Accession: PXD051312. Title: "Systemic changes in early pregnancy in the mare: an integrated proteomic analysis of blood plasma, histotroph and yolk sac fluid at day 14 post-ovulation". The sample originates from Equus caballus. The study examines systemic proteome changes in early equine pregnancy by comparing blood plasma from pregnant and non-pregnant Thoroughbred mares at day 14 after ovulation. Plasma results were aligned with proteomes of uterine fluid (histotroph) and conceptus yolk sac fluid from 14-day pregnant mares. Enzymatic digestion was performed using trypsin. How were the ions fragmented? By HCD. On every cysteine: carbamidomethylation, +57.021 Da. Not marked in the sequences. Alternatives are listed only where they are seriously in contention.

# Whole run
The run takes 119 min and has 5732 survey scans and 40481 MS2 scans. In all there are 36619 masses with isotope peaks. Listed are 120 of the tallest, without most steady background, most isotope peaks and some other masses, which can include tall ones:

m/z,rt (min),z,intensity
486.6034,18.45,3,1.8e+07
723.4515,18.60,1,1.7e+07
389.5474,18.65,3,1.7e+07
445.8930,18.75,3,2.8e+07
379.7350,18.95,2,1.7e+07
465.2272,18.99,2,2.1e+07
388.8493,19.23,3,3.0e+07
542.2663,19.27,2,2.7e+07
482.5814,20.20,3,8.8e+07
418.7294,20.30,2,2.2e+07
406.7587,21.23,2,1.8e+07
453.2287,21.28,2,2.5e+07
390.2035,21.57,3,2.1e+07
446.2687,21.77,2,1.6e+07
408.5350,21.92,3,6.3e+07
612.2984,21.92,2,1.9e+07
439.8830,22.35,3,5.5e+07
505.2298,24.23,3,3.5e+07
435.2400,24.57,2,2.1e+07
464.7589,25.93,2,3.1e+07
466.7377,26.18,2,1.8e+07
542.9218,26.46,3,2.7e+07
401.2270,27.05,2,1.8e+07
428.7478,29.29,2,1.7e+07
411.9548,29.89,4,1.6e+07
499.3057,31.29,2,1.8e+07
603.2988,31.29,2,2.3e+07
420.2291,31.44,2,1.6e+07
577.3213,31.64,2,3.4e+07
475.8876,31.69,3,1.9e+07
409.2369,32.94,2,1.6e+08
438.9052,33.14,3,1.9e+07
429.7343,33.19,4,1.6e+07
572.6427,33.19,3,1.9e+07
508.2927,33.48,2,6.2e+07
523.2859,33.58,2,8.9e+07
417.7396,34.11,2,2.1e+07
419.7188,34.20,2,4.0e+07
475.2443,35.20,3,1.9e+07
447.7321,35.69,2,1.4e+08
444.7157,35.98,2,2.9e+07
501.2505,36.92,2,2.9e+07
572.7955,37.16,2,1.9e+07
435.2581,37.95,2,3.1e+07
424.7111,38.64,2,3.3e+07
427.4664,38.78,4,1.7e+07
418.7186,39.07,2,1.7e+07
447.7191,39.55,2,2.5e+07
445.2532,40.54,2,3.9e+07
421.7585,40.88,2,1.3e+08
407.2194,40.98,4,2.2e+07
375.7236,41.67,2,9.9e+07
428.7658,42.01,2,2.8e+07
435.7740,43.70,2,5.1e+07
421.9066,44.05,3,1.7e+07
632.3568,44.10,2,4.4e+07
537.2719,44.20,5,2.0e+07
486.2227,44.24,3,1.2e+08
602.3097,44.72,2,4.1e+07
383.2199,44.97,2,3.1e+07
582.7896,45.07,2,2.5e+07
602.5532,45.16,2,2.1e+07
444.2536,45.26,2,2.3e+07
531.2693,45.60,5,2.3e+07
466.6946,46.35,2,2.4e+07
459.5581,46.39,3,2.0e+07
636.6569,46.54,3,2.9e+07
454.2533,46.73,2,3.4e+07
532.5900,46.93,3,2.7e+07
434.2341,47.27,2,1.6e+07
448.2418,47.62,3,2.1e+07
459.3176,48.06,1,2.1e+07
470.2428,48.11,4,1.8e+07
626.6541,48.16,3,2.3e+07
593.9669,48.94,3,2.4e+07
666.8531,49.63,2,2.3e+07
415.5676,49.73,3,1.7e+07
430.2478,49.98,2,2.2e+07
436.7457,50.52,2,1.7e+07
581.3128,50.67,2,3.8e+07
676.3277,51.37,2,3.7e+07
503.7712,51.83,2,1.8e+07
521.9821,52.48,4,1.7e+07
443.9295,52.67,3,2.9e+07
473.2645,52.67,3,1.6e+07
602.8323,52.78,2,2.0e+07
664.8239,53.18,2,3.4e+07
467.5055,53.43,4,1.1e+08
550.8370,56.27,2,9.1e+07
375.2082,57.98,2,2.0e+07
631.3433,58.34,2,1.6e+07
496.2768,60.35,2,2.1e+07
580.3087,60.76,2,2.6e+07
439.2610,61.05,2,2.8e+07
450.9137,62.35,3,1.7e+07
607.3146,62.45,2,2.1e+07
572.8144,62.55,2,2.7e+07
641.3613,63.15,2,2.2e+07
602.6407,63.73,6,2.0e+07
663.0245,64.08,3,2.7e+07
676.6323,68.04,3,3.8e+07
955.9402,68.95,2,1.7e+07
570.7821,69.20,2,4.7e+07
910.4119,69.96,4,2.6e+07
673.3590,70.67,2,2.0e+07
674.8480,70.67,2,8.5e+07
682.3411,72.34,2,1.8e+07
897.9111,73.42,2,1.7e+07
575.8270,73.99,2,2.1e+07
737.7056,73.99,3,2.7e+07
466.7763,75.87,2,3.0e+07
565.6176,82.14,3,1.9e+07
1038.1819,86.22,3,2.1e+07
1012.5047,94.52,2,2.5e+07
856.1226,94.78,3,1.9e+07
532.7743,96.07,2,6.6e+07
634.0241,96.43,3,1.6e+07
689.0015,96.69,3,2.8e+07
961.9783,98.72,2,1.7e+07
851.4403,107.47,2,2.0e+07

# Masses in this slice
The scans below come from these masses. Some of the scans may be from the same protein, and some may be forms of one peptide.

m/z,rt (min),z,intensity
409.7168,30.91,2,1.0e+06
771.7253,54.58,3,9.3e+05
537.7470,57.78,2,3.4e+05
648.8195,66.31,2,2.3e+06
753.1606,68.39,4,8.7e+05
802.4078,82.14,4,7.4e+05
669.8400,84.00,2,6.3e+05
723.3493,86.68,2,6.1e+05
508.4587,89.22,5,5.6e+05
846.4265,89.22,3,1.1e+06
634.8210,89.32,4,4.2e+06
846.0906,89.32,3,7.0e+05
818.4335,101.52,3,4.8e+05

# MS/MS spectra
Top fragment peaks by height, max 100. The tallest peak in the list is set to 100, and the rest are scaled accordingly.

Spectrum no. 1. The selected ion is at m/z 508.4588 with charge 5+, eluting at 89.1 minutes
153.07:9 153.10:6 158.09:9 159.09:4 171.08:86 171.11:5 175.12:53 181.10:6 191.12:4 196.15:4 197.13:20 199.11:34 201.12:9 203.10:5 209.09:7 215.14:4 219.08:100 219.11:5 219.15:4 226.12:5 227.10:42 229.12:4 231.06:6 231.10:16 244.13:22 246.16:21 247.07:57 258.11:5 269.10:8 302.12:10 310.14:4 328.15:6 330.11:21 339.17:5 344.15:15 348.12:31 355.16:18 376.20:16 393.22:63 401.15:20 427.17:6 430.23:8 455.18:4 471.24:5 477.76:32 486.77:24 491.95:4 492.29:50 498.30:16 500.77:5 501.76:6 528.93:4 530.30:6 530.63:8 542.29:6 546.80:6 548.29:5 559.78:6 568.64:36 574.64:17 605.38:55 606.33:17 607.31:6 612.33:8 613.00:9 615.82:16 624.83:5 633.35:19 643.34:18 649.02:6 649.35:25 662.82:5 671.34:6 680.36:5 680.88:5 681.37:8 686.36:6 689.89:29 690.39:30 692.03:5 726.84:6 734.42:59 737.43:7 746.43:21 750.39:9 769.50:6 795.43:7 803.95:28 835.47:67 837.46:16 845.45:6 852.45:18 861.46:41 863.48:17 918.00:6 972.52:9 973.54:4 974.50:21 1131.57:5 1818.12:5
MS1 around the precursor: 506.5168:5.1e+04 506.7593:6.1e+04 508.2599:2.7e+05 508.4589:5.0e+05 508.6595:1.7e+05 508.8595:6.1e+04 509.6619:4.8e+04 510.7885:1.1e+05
Proposed sequence: DMTPEQLDDILRHHTEIVFAR as its M+2 isotope
How sure: 0.99
Not ruled out: none
Protein: Sodium/potassium-transporting ATPase subunit alpha-1 (ATP1A1, P18907)
Peak assignments: a2 (219.08), y7 (835.47), y3 (393.22), y6 (734.42), b2 (247.07), y5 (605.38), y1 (175.12), y4 (492.29), internal-PE (227.10), y14++ (861.46), internal-TP (199.11), y8-H2O++ (477.76), b3 (348.12), y11++ isotope (690.39), y11++ (689.89), y13++ (803.95), y8++ (486.77), y2 (246.16), y12++ (746.43), b3-H2O (330.11), y10++ (633.35), internal-PEQ (355.16), y14-H2O++ (852.45), y14+++ (574.64), internal-TE (231.10), y3-NH3 (376.20), internal-LDD (344.15), y1-NH3 (158.09), internal-LD-CO (201.12), y8 (972.52), y15+++ (612.33), y11-NH3++ (681.37), internal-PE-H2O (209.09), y13-NH3++ (795.43), y12-H2O++ (737.43), b4-H2O (427.17), internal-DD (231.06), internal-TP-H2O (181.10), internal-TPE (328.15), y15++ (918.00), internal-TP-CO (171.11), y10-NH3++ (624.83), internal-FA (219.11), y11-H2O++ (680.88), internal-EQ (258.11), internal-TE-CO (203.10), internal-LD (229.12), internal-TPE-H2O (310.14), internal-FA-CO (191.12)

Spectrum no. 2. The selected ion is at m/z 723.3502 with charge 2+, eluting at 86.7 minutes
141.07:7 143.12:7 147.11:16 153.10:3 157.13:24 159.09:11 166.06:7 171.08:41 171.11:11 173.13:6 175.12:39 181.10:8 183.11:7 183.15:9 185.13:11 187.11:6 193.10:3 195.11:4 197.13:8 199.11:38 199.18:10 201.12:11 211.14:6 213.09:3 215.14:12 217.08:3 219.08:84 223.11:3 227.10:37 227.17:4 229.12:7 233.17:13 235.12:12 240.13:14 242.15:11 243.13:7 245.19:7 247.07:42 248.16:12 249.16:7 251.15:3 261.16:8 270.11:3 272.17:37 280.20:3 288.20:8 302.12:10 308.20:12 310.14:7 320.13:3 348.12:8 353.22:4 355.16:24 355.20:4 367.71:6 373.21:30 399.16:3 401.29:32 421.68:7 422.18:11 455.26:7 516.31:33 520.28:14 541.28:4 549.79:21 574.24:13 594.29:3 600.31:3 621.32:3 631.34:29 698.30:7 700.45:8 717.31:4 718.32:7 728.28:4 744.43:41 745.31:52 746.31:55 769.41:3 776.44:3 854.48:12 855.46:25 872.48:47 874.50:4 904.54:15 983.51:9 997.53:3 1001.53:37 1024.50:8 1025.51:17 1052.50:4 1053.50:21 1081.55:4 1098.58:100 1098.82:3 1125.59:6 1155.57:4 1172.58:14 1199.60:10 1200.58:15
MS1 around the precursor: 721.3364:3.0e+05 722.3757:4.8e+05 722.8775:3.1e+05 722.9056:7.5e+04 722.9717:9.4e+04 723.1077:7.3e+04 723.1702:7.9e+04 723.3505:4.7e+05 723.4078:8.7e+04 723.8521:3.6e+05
Proposed sequence: DMTPEQLDDILR
How sure: 0.99
Not ruled out: none
Protein: Sodium/potassium-transporting ATPase subunit alpha-1 (ATP1A1, P18907)
Peak assignments: y9 (1098.58), a2 (219.08), y7 (872.48), b2 (247.07), y6 (744.43), y1 (175.12), internal-TP (199.11), y8 (1001.53), internal-PE (227.10), y4 (516.31), y3 (401.29), y5 (631.34), y7-NH3 (855.46), internal-PEQ (355.16), y9++ (549.79), y7-H2O (854.48), internal-QL (242.15), internal-LD-CO (201.12), internal-TP-CO (171.11), internal-IL-CO (199.18), y8-H2O (983.51), y2 (288.20), b3 (348.12), internal-TP-H2O (181.10), internal-PEQLDD (698.30), internal-LD (229.12), y9-NH3++ (541.28), y9-NH3 (1081.55), internal-IL (227.17), a3 (320.13), y10++ (600.31)

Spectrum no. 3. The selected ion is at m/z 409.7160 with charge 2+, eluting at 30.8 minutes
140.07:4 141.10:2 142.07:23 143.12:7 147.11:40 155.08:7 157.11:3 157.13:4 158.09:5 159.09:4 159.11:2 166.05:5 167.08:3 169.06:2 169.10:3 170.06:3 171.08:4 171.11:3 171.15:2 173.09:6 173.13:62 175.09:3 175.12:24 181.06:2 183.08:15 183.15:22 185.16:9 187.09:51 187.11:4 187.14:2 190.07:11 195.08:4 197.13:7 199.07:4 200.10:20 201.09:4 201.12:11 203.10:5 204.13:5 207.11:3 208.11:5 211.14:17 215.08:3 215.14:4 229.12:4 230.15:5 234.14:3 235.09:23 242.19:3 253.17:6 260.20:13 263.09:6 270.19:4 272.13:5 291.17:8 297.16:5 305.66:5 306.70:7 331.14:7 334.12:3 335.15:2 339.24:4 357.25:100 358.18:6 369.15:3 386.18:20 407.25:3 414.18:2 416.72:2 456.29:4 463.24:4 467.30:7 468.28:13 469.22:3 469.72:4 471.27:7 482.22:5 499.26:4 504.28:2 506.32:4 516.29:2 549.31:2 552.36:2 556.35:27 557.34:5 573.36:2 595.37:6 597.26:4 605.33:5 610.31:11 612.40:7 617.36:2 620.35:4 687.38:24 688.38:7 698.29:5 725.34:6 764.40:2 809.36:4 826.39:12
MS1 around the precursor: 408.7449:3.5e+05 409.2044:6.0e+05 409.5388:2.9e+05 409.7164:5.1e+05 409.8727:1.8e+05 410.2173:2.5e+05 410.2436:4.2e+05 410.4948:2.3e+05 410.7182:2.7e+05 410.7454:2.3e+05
Proposed sequence: MMAQPLK
How sure: 0.99
Not ruled out: none
Protein: Serine hydroxymethyltransferase (SHMT1, A0A9L0TGS9)
Peak assignments: y3 (357.25), y1 (147.11), y5 (556.35), y6 (687.38), a2 (235.09), y2 (260.20), y4-NH3 (468.28), internal-MAQ (331.14), y4-H2O (467.30), b2 (263.09), internal-AQP (297.16), y3-H2O (339.24), y2-H2O (242.19), b3 (334.12)

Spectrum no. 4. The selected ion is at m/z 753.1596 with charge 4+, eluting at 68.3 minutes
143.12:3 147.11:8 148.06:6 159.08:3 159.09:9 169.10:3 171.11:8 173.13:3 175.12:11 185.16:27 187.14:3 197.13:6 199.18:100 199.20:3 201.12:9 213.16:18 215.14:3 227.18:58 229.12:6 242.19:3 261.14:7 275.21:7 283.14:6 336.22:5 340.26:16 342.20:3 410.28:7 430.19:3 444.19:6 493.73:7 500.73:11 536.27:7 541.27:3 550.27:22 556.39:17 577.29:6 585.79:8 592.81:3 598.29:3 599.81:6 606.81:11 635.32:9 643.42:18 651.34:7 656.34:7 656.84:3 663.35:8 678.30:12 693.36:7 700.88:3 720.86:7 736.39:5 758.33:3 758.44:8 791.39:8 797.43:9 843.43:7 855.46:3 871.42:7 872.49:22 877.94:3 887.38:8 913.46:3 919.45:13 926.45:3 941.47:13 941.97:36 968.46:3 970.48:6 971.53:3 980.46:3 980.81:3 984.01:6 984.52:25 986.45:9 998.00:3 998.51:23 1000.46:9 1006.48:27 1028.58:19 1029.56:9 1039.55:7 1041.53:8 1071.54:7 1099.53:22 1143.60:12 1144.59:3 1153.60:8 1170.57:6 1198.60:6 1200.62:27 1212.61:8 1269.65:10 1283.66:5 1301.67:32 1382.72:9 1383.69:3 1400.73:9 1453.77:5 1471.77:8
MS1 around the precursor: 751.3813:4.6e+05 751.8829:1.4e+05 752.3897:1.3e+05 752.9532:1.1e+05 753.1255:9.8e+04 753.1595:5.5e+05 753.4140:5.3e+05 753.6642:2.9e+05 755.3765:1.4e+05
Proposed sequence: LIIVEGCQRQGAIVAVTGDGVNDSPALKK as its M+1 isotope
How sure: 0.98
Not ruled out: none
Protein: Sodium/potassium-transporting ATPase subunit alpha-1 (ATP1A1, P18907)
Peak assignments: a2 (199.18), b2 (227.18), y13 (1301.67), y12 (1200.62), internal-IV-CO (185.16), y8 (872.49), y10 (1028.58), y6 (643.42), internal-IV (213.16), y5 (556.39), b3 (340.26), y11 (1143.60), y14-H2O (1382.72), internal-VT (201.12), y14 (1400.73), b12++ (663.35), internal-VA (171.11), y24-NH3++ (1212.61), y7 (758.44), y15 (1471.77), y1 (147.11), y2 (275.21), internal-PALK (410.28), y21-H2O++ (1039.55), y13++ (651.34), internal-VE (229.12), y15++ (736.39), y13-H2O (1283.66), y15-H2O (1453.77), y6+++ (215.14), y14-NH3 (1383.69), internal-VA-CO (143.12), internal-LK (242.19), internal-TG (159.08), internal-IVE (342.20), internal-VT-CO (173.13), y14++ (700.88), y8-NH3 (855.46), internal-PA (169.10)

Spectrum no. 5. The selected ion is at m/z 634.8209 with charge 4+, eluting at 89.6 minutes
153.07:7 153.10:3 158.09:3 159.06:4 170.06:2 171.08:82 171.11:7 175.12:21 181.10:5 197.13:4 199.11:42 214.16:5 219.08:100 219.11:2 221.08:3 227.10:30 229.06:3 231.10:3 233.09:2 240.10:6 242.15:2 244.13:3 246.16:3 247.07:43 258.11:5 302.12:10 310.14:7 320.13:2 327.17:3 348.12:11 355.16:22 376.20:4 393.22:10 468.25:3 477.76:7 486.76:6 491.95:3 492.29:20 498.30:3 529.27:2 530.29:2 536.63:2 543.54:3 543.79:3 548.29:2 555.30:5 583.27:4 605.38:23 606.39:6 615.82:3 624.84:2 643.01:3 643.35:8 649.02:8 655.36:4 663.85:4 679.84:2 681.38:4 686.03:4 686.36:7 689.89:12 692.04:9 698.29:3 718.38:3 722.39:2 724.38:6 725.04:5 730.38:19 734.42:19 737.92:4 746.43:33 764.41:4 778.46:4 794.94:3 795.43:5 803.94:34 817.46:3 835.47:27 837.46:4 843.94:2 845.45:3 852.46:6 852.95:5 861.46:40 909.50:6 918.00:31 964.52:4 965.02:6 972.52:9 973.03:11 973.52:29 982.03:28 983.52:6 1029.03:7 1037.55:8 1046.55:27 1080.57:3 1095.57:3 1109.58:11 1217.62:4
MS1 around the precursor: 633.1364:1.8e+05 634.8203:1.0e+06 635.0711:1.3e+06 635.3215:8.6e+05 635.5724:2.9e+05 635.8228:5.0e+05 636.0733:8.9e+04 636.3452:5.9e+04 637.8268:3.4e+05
Relative to scan 2, this peptide measures about 1090.57 Da heavier. The peaks in common include that scan's b2, b3 and y1.
Proposed sequence: DMTPEQLDDILRHHTEIVFAR
How sure: 0.99
Not ruled out: none
Protein: Sodium/potassium-transporting ATPase subunit alpha-1 (ATP1A1, P18907)
Peak assignments: a2 (219.08), b2 (247.07), internal-TP (199.11), y14++ (861.46), y13++ (803.94), y12++ (746.43), y15++ (918.00), internal-PE (227.10), y16-NH3++ (973.52), y16++ (982.03), y7 (835.47), y17++ (1046.55), y5 (605.38), internal-PEQ (355.16), y1 (175.12), y4 (492.29), y18+++ (730.38), y6 (734.42), y11++ (689.89), y9 (1109.58), y16-H2O++ (973.03), b3 (348.12), y3 (393.22), y8 (972.52), y17-H2O++ (1037.55), internal-TP-CO (171.11), y8-H2O++ (477.76), y8++ (486.76), y14-H2O++ (852.46), internal-EQ-H2O (240.10), internal-EQ (258.11), y9++ (555.30), y14-NH3++ (852.95), internal-TP-H2O (181.10), y13-NH3++ (795.43), internal-QL-CO (214.16), y3-NH3 (376.20), internal-PEQLD (583.27), y11-NH3++ (681.38), y12-NH3++ (737.92), internal-PEQL (468.25), b2-H2O (229.06), y1-NH3 (158.09), y13-H2O++ (794.94), y7-H2O (817.46), internal-TE (231.10), y2 (246.16), internal-FA (219.11), internal-MT (233.09), a3 (320.13), y10-NH3++ (624.84), internal-QL (242.15)

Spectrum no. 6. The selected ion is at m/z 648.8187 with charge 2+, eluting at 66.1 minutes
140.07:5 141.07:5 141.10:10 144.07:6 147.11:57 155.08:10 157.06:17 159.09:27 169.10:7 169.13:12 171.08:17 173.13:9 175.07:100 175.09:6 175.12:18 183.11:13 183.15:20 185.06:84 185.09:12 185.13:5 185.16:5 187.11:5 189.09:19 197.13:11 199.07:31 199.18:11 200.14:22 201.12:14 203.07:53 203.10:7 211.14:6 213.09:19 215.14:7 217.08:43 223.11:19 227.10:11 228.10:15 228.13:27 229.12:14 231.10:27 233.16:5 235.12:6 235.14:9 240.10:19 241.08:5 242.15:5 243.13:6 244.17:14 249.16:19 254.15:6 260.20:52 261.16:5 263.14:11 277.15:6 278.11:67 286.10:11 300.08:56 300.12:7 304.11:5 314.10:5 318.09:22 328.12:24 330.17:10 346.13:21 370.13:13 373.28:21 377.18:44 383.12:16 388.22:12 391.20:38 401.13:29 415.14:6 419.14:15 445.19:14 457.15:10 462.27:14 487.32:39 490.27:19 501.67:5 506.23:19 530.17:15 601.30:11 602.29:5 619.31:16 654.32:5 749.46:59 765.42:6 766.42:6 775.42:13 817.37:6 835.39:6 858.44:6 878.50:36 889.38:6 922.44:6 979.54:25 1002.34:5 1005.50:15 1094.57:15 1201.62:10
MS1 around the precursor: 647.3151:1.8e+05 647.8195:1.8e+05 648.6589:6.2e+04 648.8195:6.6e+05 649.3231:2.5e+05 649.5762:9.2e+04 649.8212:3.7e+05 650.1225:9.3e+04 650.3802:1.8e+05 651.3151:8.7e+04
Proposed sequence: DSDTEVYNIIK
How sure: 0.99
Not ruled out: none
Protein: Serine hydroxymethyltransferase (SHMT1, A0A9L0TGS9)
Peak assignments: a2 (175.07), b2-H2O (185.06), y6 (749.46), y1 (147.11), b3-H2O (300.08), b2 (203.07), y2 (260.20), internal-VYN (377.18), y4 (487.32), internal-YNI (391.20), y7 (878.50), b4-H2O (401.13), y8 (979.54), internal-DTE-H2O (328.12), b3 (318.09), y3 (373.28), internal-DTE (346.13), internal-EVYN (506.23), internal-VYNI (490.27), y9 (1094.57), b5-H2O (530.17), b4 (419.14), internal-DTEV (445.19), internal-SDT-H2O (286.10), internal-TEV (330.17), internal-SDT (304.11)

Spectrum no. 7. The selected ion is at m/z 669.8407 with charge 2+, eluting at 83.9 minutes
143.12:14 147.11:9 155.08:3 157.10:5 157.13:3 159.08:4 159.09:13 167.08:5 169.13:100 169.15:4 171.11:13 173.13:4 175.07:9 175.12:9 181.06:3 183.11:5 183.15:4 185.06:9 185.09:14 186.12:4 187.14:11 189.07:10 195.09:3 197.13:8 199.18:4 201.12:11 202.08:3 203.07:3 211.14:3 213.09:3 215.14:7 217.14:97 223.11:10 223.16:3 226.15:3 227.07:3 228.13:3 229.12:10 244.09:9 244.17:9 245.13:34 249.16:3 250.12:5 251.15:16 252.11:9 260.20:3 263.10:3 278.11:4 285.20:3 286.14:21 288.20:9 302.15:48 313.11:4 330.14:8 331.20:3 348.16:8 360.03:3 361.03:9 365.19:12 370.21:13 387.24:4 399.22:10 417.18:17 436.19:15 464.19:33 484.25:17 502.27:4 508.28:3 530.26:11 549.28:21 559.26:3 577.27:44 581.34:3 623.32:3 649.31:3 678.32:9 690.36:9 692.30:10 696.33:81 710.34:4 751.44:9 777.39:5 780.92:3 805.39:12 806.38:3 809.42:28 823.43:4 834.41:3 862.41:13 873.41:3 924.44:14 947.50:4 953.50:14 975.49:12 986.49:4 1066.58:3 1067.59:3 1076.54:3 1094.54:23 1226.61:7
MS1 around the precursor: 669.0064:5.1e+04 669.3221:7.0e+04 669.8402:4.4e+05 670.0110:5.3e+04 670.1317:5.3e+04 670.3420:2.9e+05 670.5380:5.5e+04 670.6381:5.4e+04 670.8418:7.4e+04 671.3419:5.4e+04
Proposed sequence: IMGLDLPDGGHLT
How sure: 0.99
Not ruled out: none
Protein: Serine hydroxymethyltransferase (SHMT1, A0A9L0TGS9)
Peak assignments: a2 (217.14), y7 (696.33), b3 (302.15), internal-PDGGHL (577.27), b2 (245.13), internal-PDGGH (464.19), y8 (809.42), y11 (1094.54), internal-GLD (286.14), internal-MGLD (417.18), y5 (484.25), y9 (924.44), y3 (370.21), internal-GGHL (365.19), b5 (530.26), internal-GLDL (399.22), y7-H2O (678.32), internal-GGH (252.11), y2-H2O (215.14), a5 (502.27), y11-H2O (1076.54)

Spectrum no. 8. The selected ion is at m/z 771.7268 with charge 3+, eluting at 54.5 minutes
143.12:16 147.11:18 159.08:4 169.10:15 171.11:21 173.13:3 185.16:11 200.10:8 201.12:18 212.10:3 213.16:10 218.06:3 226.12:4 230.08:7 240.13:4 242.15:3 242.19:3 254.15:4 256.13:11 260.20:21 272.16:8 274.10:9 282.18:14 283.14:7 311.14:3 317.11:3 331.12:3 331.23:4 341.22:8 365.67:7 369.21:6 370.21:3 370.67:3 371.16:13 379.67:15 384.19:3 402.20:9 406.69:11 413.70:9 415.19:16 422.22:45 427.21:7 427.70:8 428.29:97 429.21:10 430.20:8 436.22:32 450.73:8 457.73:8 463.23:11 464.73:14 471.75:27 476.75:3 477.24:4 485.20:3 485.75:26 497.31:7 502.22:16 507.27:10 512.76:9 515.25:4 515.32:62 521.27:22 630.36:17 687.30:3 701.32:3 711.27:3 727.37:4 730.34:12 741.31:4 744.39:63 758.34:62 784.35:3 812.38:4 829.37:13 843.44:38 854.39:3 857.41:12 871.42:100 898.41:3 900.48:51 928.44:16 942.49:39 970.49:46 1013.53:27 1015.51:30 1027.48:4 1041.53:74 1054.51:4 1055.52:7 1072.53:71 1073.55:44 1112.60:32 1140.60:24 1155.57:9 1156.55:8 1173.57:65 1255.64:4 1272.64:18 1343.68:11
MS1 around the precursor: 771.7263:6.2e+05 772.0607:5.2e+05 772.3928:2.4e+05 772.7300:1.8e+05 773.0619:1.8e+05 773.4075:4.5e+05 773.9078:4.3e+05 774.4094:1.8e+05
Proposed sequence: GCQRQGAIVAVTGDGVNDSPALK
How sure: 0.99
Not ruled out: none
Protein: Sodium/potassium-transporting ATPase subunit alpha-1 (ATP1A1, P18907)
Peak assignments: b8 (871.42), y4 (428.29), b10 (1041.53), y11 (1072.53), y12 (1173.57), y7 (744.39), y5 (515.32), b7 (758.34), y9 (900.48), b9 (970.49), a11 (1112.60), b8++ (436.22), y10 (1015.51), a10 (1013.53), b9++ (485.75), b11 (1140.60), b10++ (521.27), internal-VA (171.11), y2 (260.20), y13 (1272.64), y1 (147.11), internal-VT (201.12), internal-VA-CO (143.12), b4 (502.22), internal-PA (169.10), b7++ (379.67), internal-PAL (282.18), b7-NH3++ (371.16), a7 (730.34), internal-IV-CO (185.16), y14 (1343.68), internal-SPA (256.13), internal-IV (213.16), internal-TGD (274.10), y12-H2O (1155.57), y12-NH3 (1156.55), internal-GAIV (341.22), internal-AVT (272.16), b8-NH3++ (427.70), b8-H2O++ (427.21), internal-ND (230.08), y5-H2O (497.31), internal-SPAL (369.21), y3 (331.23), b9-NH3++ (477.24), y11-H2O (1054.51), y7-NH3 (727.37), internal-AVT-H2O (254.15), internal-TG (159.08), b21++ (1027.48), b7-NH3 (741.31), internal-TGDG (331.12), internal-VT-CO (173.13), y2-H2O (242.19), internal-GAI (242.15), internal-NDS (317.11), b6 (687.30), b2 (218.06), b7-H2O++ (370.67), b9-H2O++ (476.75), internal-QGAI (370.21), b8-NH3 (854.39)

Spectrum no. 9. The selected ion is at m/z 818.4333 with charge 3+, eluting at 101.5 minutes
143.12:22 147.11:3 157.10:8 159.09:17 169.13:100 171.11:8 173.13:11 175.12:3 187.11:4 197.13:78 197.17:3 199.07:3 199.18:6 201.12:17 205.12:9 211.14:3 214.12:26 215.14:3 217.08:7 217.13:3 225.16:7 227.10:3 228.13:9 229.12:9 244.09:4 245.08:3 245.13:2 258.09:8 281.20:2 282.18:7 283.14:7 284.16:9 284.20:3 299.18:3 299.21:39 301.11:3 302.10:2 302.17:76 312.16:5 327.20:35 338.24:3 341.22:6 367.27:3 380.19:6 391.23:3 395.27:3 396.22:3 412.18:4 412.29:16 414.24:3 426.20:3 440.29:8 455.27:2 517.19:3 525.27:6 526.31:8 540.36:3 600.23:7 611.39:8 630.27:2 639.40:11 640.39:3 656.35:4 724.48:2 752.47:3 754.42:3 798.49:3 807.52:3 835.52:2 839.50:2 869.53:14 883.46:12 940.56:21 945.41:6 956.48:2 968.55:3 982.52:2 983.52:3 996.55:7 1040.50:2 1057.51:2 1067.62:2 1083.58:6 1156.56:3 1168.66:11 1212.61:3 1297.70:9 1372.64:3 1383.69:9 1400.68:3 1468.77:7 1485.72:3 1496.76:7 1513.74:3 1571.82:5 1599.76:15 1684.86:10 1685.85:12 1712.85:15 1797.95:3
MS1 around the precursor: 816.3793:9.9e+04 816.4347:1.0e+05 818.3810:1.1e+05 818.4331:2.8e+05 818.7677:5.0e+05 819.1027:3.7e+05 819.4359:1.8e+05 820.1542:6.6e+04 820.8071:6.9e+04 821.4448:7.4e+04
Proposed sequence: GVGIISEGNETVEDIAARLNIPVS
How sure: 0.99
Not ruled out: none
Protein: Sodium/potassium-transporting ATPase subunit alpha-1 (ATP1A1, P18907)
Peak assignments: y3 (302.17), a4 (299.21), b4 (327.20), b3 (214.12), y9 (940.56), a5 (412.29), y8 (869.53), y11 (1168.66), y12 (1297.70), y2 (205.12), y3-H2O (284.16), b5 (440.29), b2 (157.10), internal-LNI (341.22), y2-H2O (187.11), b7 (656.35), internal-GII (284.20), y7-NH3++ (391.23), b12 (1156.56), y17 (1797.95), y7 (798.49), b15 (1513.74), internal-EGN (301.11), b11 (1057.51), b11-NH3 (1040.50), b10 (956.48)

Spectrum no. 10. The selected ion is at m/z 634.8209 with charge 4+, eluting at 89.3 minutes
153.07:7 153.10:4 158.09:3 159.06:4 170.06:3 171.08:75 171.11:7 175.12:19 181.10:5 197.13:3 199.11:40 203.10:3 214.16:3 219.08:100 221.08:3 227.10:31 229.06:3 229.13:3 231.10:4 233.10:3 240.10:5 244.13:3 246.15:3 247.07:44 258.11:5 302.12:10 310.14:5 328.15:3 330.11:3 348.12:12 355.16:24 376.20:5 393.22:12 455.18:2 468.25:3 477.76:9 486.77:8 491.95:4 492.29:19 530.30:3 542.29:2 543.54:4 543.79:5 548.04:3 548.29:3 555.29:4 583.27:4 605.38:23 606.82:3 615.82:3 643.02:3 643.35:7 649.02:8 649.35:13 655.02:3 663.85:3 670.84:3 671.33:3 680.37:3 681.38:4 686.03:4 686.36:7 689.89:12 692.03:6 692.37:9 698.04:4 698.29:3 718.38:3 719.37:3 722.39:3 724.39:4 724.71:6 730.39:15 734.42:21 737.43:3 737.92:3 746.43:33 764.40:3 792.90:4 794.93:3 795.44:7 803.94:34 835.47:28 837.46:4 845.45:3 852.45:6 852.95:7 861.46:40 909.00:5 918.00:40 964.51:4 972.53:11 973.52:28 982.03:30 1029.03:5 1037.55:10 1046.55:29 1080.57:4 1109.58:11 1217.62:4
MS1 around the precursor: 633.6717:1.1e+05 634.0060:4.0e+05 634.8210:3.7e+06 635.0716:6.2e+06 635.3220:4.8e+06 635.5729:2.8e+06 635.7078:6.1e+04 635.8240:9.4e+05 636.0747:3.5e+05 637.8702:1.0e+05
Same precursor as scan 5 and at about the same time. Shared peaks include scan 5's y11++, y12++, y13++, y14++, y15++, y16++, y17++ and y18+++.
Proposed sequence: DMTPEQLDDILRHHTEIVFAR
How sure: 0.99
Not ruled out: none
Protein: Sodium/potassium-transporting ATPase subunit alpha-1 (ATP1A1, P18907)
Peak assignments: a2 (219.08), b2 (247.07), internal-TP (199.11), y15++ (918.00), y14++ (861.46), y13++ (803.94), y12++ (746.43), internal-PE (227.10), y16++ (982.03), y17++ (1046.55), y7 (835.47), y16-NH3++ (973.52), internal-PEQ (355.16), y5 (605.38), y6 (734.42), y1 (175.12), y4 (492.29), y18+++ (730.39), y11++ (689.89), b3 (348.12), y3 (393.22), y9 (1109.58), y8 (972.53), y17-H2O++ (1037.55), y8-H2O++ (477.76), y8++ (486.77), y13-NH3++ (795.44), y14-NH3++ (852.95), internal-TP-CO (171.11), y14-H2O++ (852.45), internal-EQ-H2O (240.10), y3-NH3 (376.20), y15-H2O++ (909.00), internal-TPE-H2O (310.14), internal-EQ (258.11), internal-TP-H2O (181.10), internal-TE (231.10), y17+++ (698.04), y9++ (555.29), internal-PEQLD (583.27), y11-NH3++ (681.38), y2 (246.15), y12-NH3++ (737.92), y1-NH3 (158.09), y2-NH3 (229.13), b3-H2O (330.11), internal-MT (233.10), internal-PEQL (468.25), b2-H2O (229.06), y12-H2O++ (737.43), y18++++ (548.04), y16+++ (655.02), y18++++ isotope (548.29), y13-H2O++ (794.93), internal-TE-CO (203.10), internal-TPE (328.15)

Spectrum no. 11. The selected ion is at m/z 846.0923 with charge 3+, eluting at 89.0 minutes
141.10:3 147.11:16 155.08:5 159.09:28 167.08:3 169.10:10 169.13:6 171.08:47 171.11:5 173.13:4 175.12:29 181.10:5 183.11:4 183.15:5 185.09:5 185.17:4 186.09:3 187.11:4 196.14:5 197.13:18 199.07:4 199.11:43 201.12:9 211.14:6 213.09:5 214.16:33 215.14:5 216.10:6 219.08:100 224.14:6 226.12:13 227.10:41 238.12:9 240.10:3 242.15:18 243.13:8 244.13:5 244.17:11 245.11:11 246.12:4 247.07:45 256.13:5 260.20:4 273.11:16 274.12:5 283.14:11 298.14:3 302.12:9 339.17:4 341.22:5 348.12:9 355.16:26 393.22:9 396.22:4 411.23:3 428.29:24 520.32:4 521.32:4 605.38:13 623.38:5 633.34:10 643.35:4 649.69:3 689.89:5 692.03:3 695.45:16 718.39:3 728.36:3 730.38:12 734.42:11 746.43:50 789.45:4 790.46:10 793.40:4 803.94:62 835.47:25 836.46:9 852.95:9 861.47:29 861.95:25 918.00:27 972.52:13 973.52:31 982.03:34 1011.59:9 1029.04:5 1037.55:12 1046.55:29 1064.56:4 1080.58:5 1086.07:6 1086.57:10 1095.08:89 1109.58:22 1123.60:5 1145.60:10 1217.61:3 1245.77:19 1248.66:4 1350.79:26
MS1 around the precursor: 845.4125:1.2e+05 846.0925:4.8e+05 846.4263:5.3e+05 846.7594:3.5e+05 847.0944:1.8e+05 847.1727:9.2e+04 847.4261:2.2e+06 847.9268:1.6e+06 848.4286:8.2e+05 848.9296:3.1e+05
Same neutral mass as scan 5, at another charge. Recurring here: scan 5's y9, y11++, y12++, y13++, y14++, y15++, y16++ and y17++.
Proposed sequence: DMTPEQLDDILRHHTEIVFAR
How sure: 0.99
Not ruled out: none
Protein: Sodium/potassium-transporting ATPase subunit alpha-1 (ATP1A1, P18907)
Peak assignments: a2 (219.08), y18++ (1095.08), y13++ (803.94), y12++ (746.43), b2 (247.07), internal-TP (199.11), internal-PE (227.10), y16++ (982.03), internal-QL-CO (214.16), y16-NH3++ (973.52), y1 (175.12), y14++ (861.47), y17++ (1046.55), y15++ (918.00), internal-PEQ (355.16), y7 (835.47), y9 (1109.58), internal-QL (242.15), y5 (605.38), y8 (972.52), y17-H2O++ (1037.55), y6 (734.42), y19++ (1145.60), y18-NH3++ (1086.57), y10++ (633.34), y3 (393.22), y14-NH3++ (852.95), b3 (348.12), internal-EI (243.13), y18-H2O++ (1086.07), y11++ (689.89), internal-EI-CO (215.14), internal-TP-CO (171.11), internal-TP-H2O (181.10), y10-NH3 (1248.66)

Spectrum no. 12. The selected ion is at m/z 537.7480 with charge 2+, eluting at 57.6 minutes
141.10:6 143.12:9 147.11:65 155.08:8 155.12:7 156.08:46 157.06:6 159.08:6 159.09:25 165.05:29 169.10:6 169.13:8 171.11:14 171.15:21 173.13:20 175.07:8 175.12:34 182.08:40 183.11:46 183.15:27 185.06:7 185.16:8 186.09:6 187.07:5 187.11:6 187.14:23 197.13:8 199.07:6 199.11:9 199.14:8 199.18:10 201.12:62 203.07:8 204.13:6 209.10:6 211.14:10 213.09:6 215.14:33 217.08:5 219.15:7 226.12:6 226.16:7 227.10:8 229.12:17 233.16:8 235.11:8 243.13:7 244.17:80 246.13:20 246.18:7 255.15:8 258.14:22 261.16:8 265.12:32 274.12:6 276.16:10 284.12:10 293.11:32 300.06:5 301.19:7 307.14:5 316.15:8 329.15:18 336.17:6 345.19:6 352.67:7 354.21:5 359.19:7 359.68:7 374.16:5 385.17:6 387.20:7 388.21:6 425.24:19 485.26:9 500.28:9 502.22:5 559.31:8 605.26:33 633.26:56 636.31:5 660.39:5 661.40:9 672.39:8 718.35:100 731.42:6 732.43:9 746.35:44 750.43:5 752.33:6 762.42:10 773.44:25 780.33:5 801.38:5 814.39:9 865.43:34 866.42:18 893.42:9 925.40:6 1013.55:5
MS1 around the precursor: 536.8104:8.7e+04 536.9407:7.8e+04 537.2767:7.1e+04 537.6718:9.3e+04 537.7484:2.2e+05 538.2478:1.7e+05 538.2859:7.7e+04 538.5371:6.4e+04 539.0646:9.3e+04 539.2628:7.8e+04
Proposed sequence: GCRAGMIFY
How sure: 0.75
Not ruled out: none
Protein: Serine hydroxymethyltransferase (SHMT1, A0A9L0TGS9), if the peptide is right
Peak assignments: a7 (718.35), b6 (633.26), b7 (746.35), y1 (182.08), a6 (605.26), y2 (329.15), b8 (893.42), b3 (374.16), b5 (502.22)

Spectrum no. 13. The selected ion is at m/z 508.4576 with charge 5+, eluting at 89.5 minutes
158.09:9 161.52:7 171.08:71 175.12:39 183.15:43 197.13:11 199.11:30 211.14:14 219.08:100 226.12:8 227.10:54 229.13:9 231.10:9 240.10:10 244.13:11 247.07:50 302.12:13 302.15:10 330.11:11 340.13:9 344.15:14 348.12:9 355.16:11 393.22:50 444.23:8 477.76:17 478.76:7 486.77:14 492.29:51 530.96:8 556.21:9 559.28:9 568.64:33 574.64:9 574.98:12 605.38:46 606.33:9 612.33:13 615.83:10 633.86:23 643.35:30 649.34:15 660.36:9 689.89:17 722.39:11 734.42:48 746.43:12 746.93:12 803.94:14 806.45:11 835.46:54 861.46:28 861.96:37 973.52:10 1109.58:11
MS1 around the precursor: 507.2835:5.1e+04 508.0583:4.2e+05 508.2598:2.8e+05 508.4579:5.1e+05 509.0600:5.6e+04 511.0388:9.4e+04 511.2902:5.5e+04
Proposed sequence: DMTPEQLDDILRHHTEIVFAR as its M+2 isotope
How sure: 0.95
Not ruled out: DMTPEQ[Deamidated]LDDILRHHTEIVFAR as its M+1 isotope (confidence 0.05)
The 1 Da shift has two readings: isotope or deamidation.
Protein: Sodium/potassium-transporting ATPase subunit alpha-1 (ATP1A1, P18907)
Peak assignments under the best match: a2 (219.08), y7 (835.46), internal-PE (227.10), y4 (492.29), b2 (247.07), y3 (393.22), y6 (734.42), y5 (605.38), y1 (175.12), y14++ isotope (861.96), internal-TP (199.11), y14++ (861.46), y11++ (689.89), y8-H2O++ (477.76), y8++ (486.77), internal-LDD (344.15), y13++ (803.94), y15+++ (612.33), y12++ isotope (746.93), y12++ (746.43), b3-H2O (330.11), y9 (1109.58), internal-PEQ (355.16), y16-NH3++ (973.52), y14+++ (574.64), y2-NH3 (229.13), b3 (348.12), internal-TE (231.10), y1-NH3 (158.09), b5-H2O (556.21)

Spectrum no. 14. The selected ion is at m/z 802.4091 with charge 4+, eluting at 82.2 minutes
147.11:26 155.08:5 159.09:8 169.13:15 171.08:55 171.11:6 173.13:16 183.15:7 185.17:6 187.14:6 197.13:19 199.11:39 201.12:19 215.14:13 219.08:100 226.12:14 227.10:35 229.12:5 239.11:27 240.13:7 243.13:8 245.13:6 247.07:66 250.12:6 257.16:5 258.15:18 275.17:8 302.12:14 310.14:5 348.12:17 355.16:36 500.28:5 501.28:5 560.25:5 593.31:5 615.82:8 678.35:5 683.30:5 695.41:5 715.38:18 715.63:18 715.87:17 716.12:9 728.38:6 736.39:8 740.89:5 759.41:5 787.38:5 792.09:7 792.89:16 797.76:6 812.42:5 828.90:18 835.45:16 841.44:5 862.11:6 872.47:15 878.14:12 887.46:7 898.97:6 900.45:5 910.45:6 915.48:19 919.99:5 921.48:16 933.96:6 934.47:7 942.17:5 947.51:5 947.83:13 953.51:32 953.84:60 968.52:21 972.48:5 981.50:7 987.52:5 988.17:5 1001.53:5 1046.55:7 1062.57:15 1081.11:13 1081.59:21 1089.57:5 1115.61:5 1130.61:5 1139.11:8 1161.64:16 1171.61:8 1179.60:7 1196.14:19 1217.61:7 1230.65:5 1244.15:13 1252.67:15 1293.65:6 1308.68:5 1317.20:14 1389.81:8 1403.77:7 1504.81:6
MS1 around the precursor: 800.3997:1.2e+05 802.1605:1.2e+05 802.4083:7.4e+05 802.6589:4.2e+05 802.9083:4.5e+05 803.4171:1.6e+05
Proposed sequence: DMTPEQLDDILRHHTEIVFARTSPQQK as its M+1 isotope
How sure: 0.98
Not ruled out: none
Protein: Sodium/potassium-transporting ATPase subunit alpha-1 (ATP1A1, P18907)
Peak assignments: a2 (219.08), b2 (247.07), internal-PEQ (355.16), y24+++ (953.51), y1 (147.11), y20++ (1196.14), y24++++ (715.38), y24++++ isotope (715.63), y2-NH3 (258.15), b3 (348.12), y24++++ 2nd isotope (715.87), y10 (1161.64), y21+++ (835.45), y21++ (1252.67), y9 (1062.57), y18++ (1081.11), y21-NH3++ (1244.15), y22+++ (878.14), y24++++ 3rd isotope (716.12), y2 (275.17), y12 (1403.77), y13 (1504.81), y20+++ (797.76), y19+++ (759.41), y2-H2O (257.16), y4 (500.28), y14-H2O++ (812.42)

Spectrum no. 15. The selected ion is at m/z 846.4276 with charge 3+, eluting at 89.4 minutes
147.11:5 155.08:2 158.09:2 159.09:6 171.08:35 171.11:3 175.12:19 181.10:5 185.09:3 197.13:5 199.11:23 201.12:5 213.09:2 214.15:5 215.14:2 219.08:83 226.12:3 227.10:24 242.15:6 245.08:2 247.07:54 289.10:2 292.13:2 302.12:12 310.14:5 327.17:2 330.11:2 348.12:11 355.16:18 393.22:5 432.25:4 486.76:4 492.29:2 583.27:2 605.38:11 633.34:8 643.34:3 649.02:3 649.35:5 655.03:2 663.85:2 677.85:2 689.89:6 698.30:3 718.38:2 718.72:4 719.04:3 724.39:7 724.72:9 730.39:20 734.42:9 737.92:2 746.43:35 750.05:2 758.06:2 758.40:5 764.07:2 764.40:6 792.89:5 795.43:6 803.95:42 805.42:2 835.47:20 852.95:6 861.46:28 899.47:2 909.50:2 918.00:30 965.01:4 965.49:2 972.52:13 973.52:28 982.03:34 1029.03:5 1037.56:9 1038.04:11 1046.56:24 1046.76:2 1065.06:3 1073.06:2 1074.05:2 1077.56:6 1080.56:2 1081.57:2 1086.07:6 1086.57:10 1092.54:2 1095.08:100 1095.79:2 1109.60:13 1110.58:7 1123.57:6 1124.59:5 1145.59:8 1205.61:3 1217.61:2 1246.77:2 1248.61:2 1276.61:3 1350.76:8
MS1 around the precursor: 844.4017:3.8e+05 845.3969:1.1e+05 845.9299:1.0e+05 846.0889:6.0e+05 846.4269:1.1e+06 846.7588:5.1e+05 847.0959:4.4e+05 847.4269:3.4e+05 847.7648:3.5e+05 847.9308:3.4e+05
Proposed sequence: DMTPEQLDDILRHHTEIVFAR as its M+1 isotope
How sure: 0.99
Not ruled out: none
Protein: Sodium/potassium-transporting ATPase subunit alpha-1 (ATP1A1, P18907)
Peak assignments: y18++ (1095.08), a2 (219.08), b2 (247.07), y13++ (803.95), y12++ (746.43), y16++ (982.03), y15++ (918.00), y14++ (861.46), y16-NH3++ (973.52), y17++ (1046.56), internal-PE (227.10), internal-TP (199.11), y7 (835.47), y18+++ (730.39), y1 (175.12), internal-PEQ (355.16), y8 (972.52), y9 (1109.60), y5 (605.38), y17-NH3++ (1038.04), b3 (348.12), y18-NH3++ (1086.57), y6 (734.42), y10++ (633.34), y19++ (1145.59), y19+++ isotope (764.40), internal-QL (242.15), y11++ (689.89), y14-NH3++ (852.95), y18-H2O++ (1086.07), y13-NH3++ (795.43), internal-QL-CO (214.15), internal-TP-H2O (181.10), y3 (393.22), y8++ (486.76), internal-TP-CO (171.11), internal-PEQLDD (698.30), internal-PEQLD (583.27), y4 (492.29), b3-H2O (330.11), y1-NH3 (158.09), y19+++ (764.07), y12-NH3++ (737.92)

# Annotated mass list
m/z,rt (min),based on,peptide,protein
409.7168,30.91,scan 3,MMAQPLK,SHMT1
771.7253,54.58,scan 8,GCQRQGAIVAVTGDGVNDSPALK,ATP1A1
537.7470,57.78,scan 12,GCRAGMIFY (uncertain),"SHMT1, if the peptide is right"
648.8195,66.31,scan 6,DSDTEVYNIIK,SHMT1
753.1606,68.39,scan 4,LIIVEGCQRQGAIVAVTGDGVNDSPALKK as its M+1 isotope,ATP1A1
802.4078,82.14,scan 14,DMTPEQLDDILRHHTEIVFARTSPQQK as its M+1 isotope,ATP1A1
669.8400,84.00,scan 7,IMGLDLPDGGHLT,SHMT1
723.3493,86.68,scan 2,DMTPEQLDDILR,ATP1A1
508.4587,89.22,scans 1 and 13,DMTPEQLDDILRHHTEIVFAR as its M+2 isotope,ATP1A1
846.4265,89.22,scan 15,DMTPEQLDDILRHHTEIVFAR as its M+1 isotope,ATP1A1
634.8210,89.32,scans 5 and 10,DMTPEQLDDILRHHTEIVFAR,ATP1A1
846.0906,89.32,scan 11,DMTPEQLDDILRHHTEIVFAR,ATP1A1
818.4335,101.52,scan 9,GVGIISEGNETVEDIAARLNIPVS,ATP1A1

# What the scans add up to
- Scans 1, 2, 4, 5, 8, 9, 10, 11, 13, 14 and 15: 6 peptides of Sodium/potassium-transporting ATPase subunit alpha-1 (ATP1A1, P18907). These scans cover residues 628-651 and 670-725 of its 1021 residues.
- Scans 3, 6 and 7: 3 peptides of Serine hydroxymethyltransferase (SHMT1, A0A9L0TGS9). These scans cover residues 67-84 and 184-196 of its 530 residues. Scan 12 may belong here too.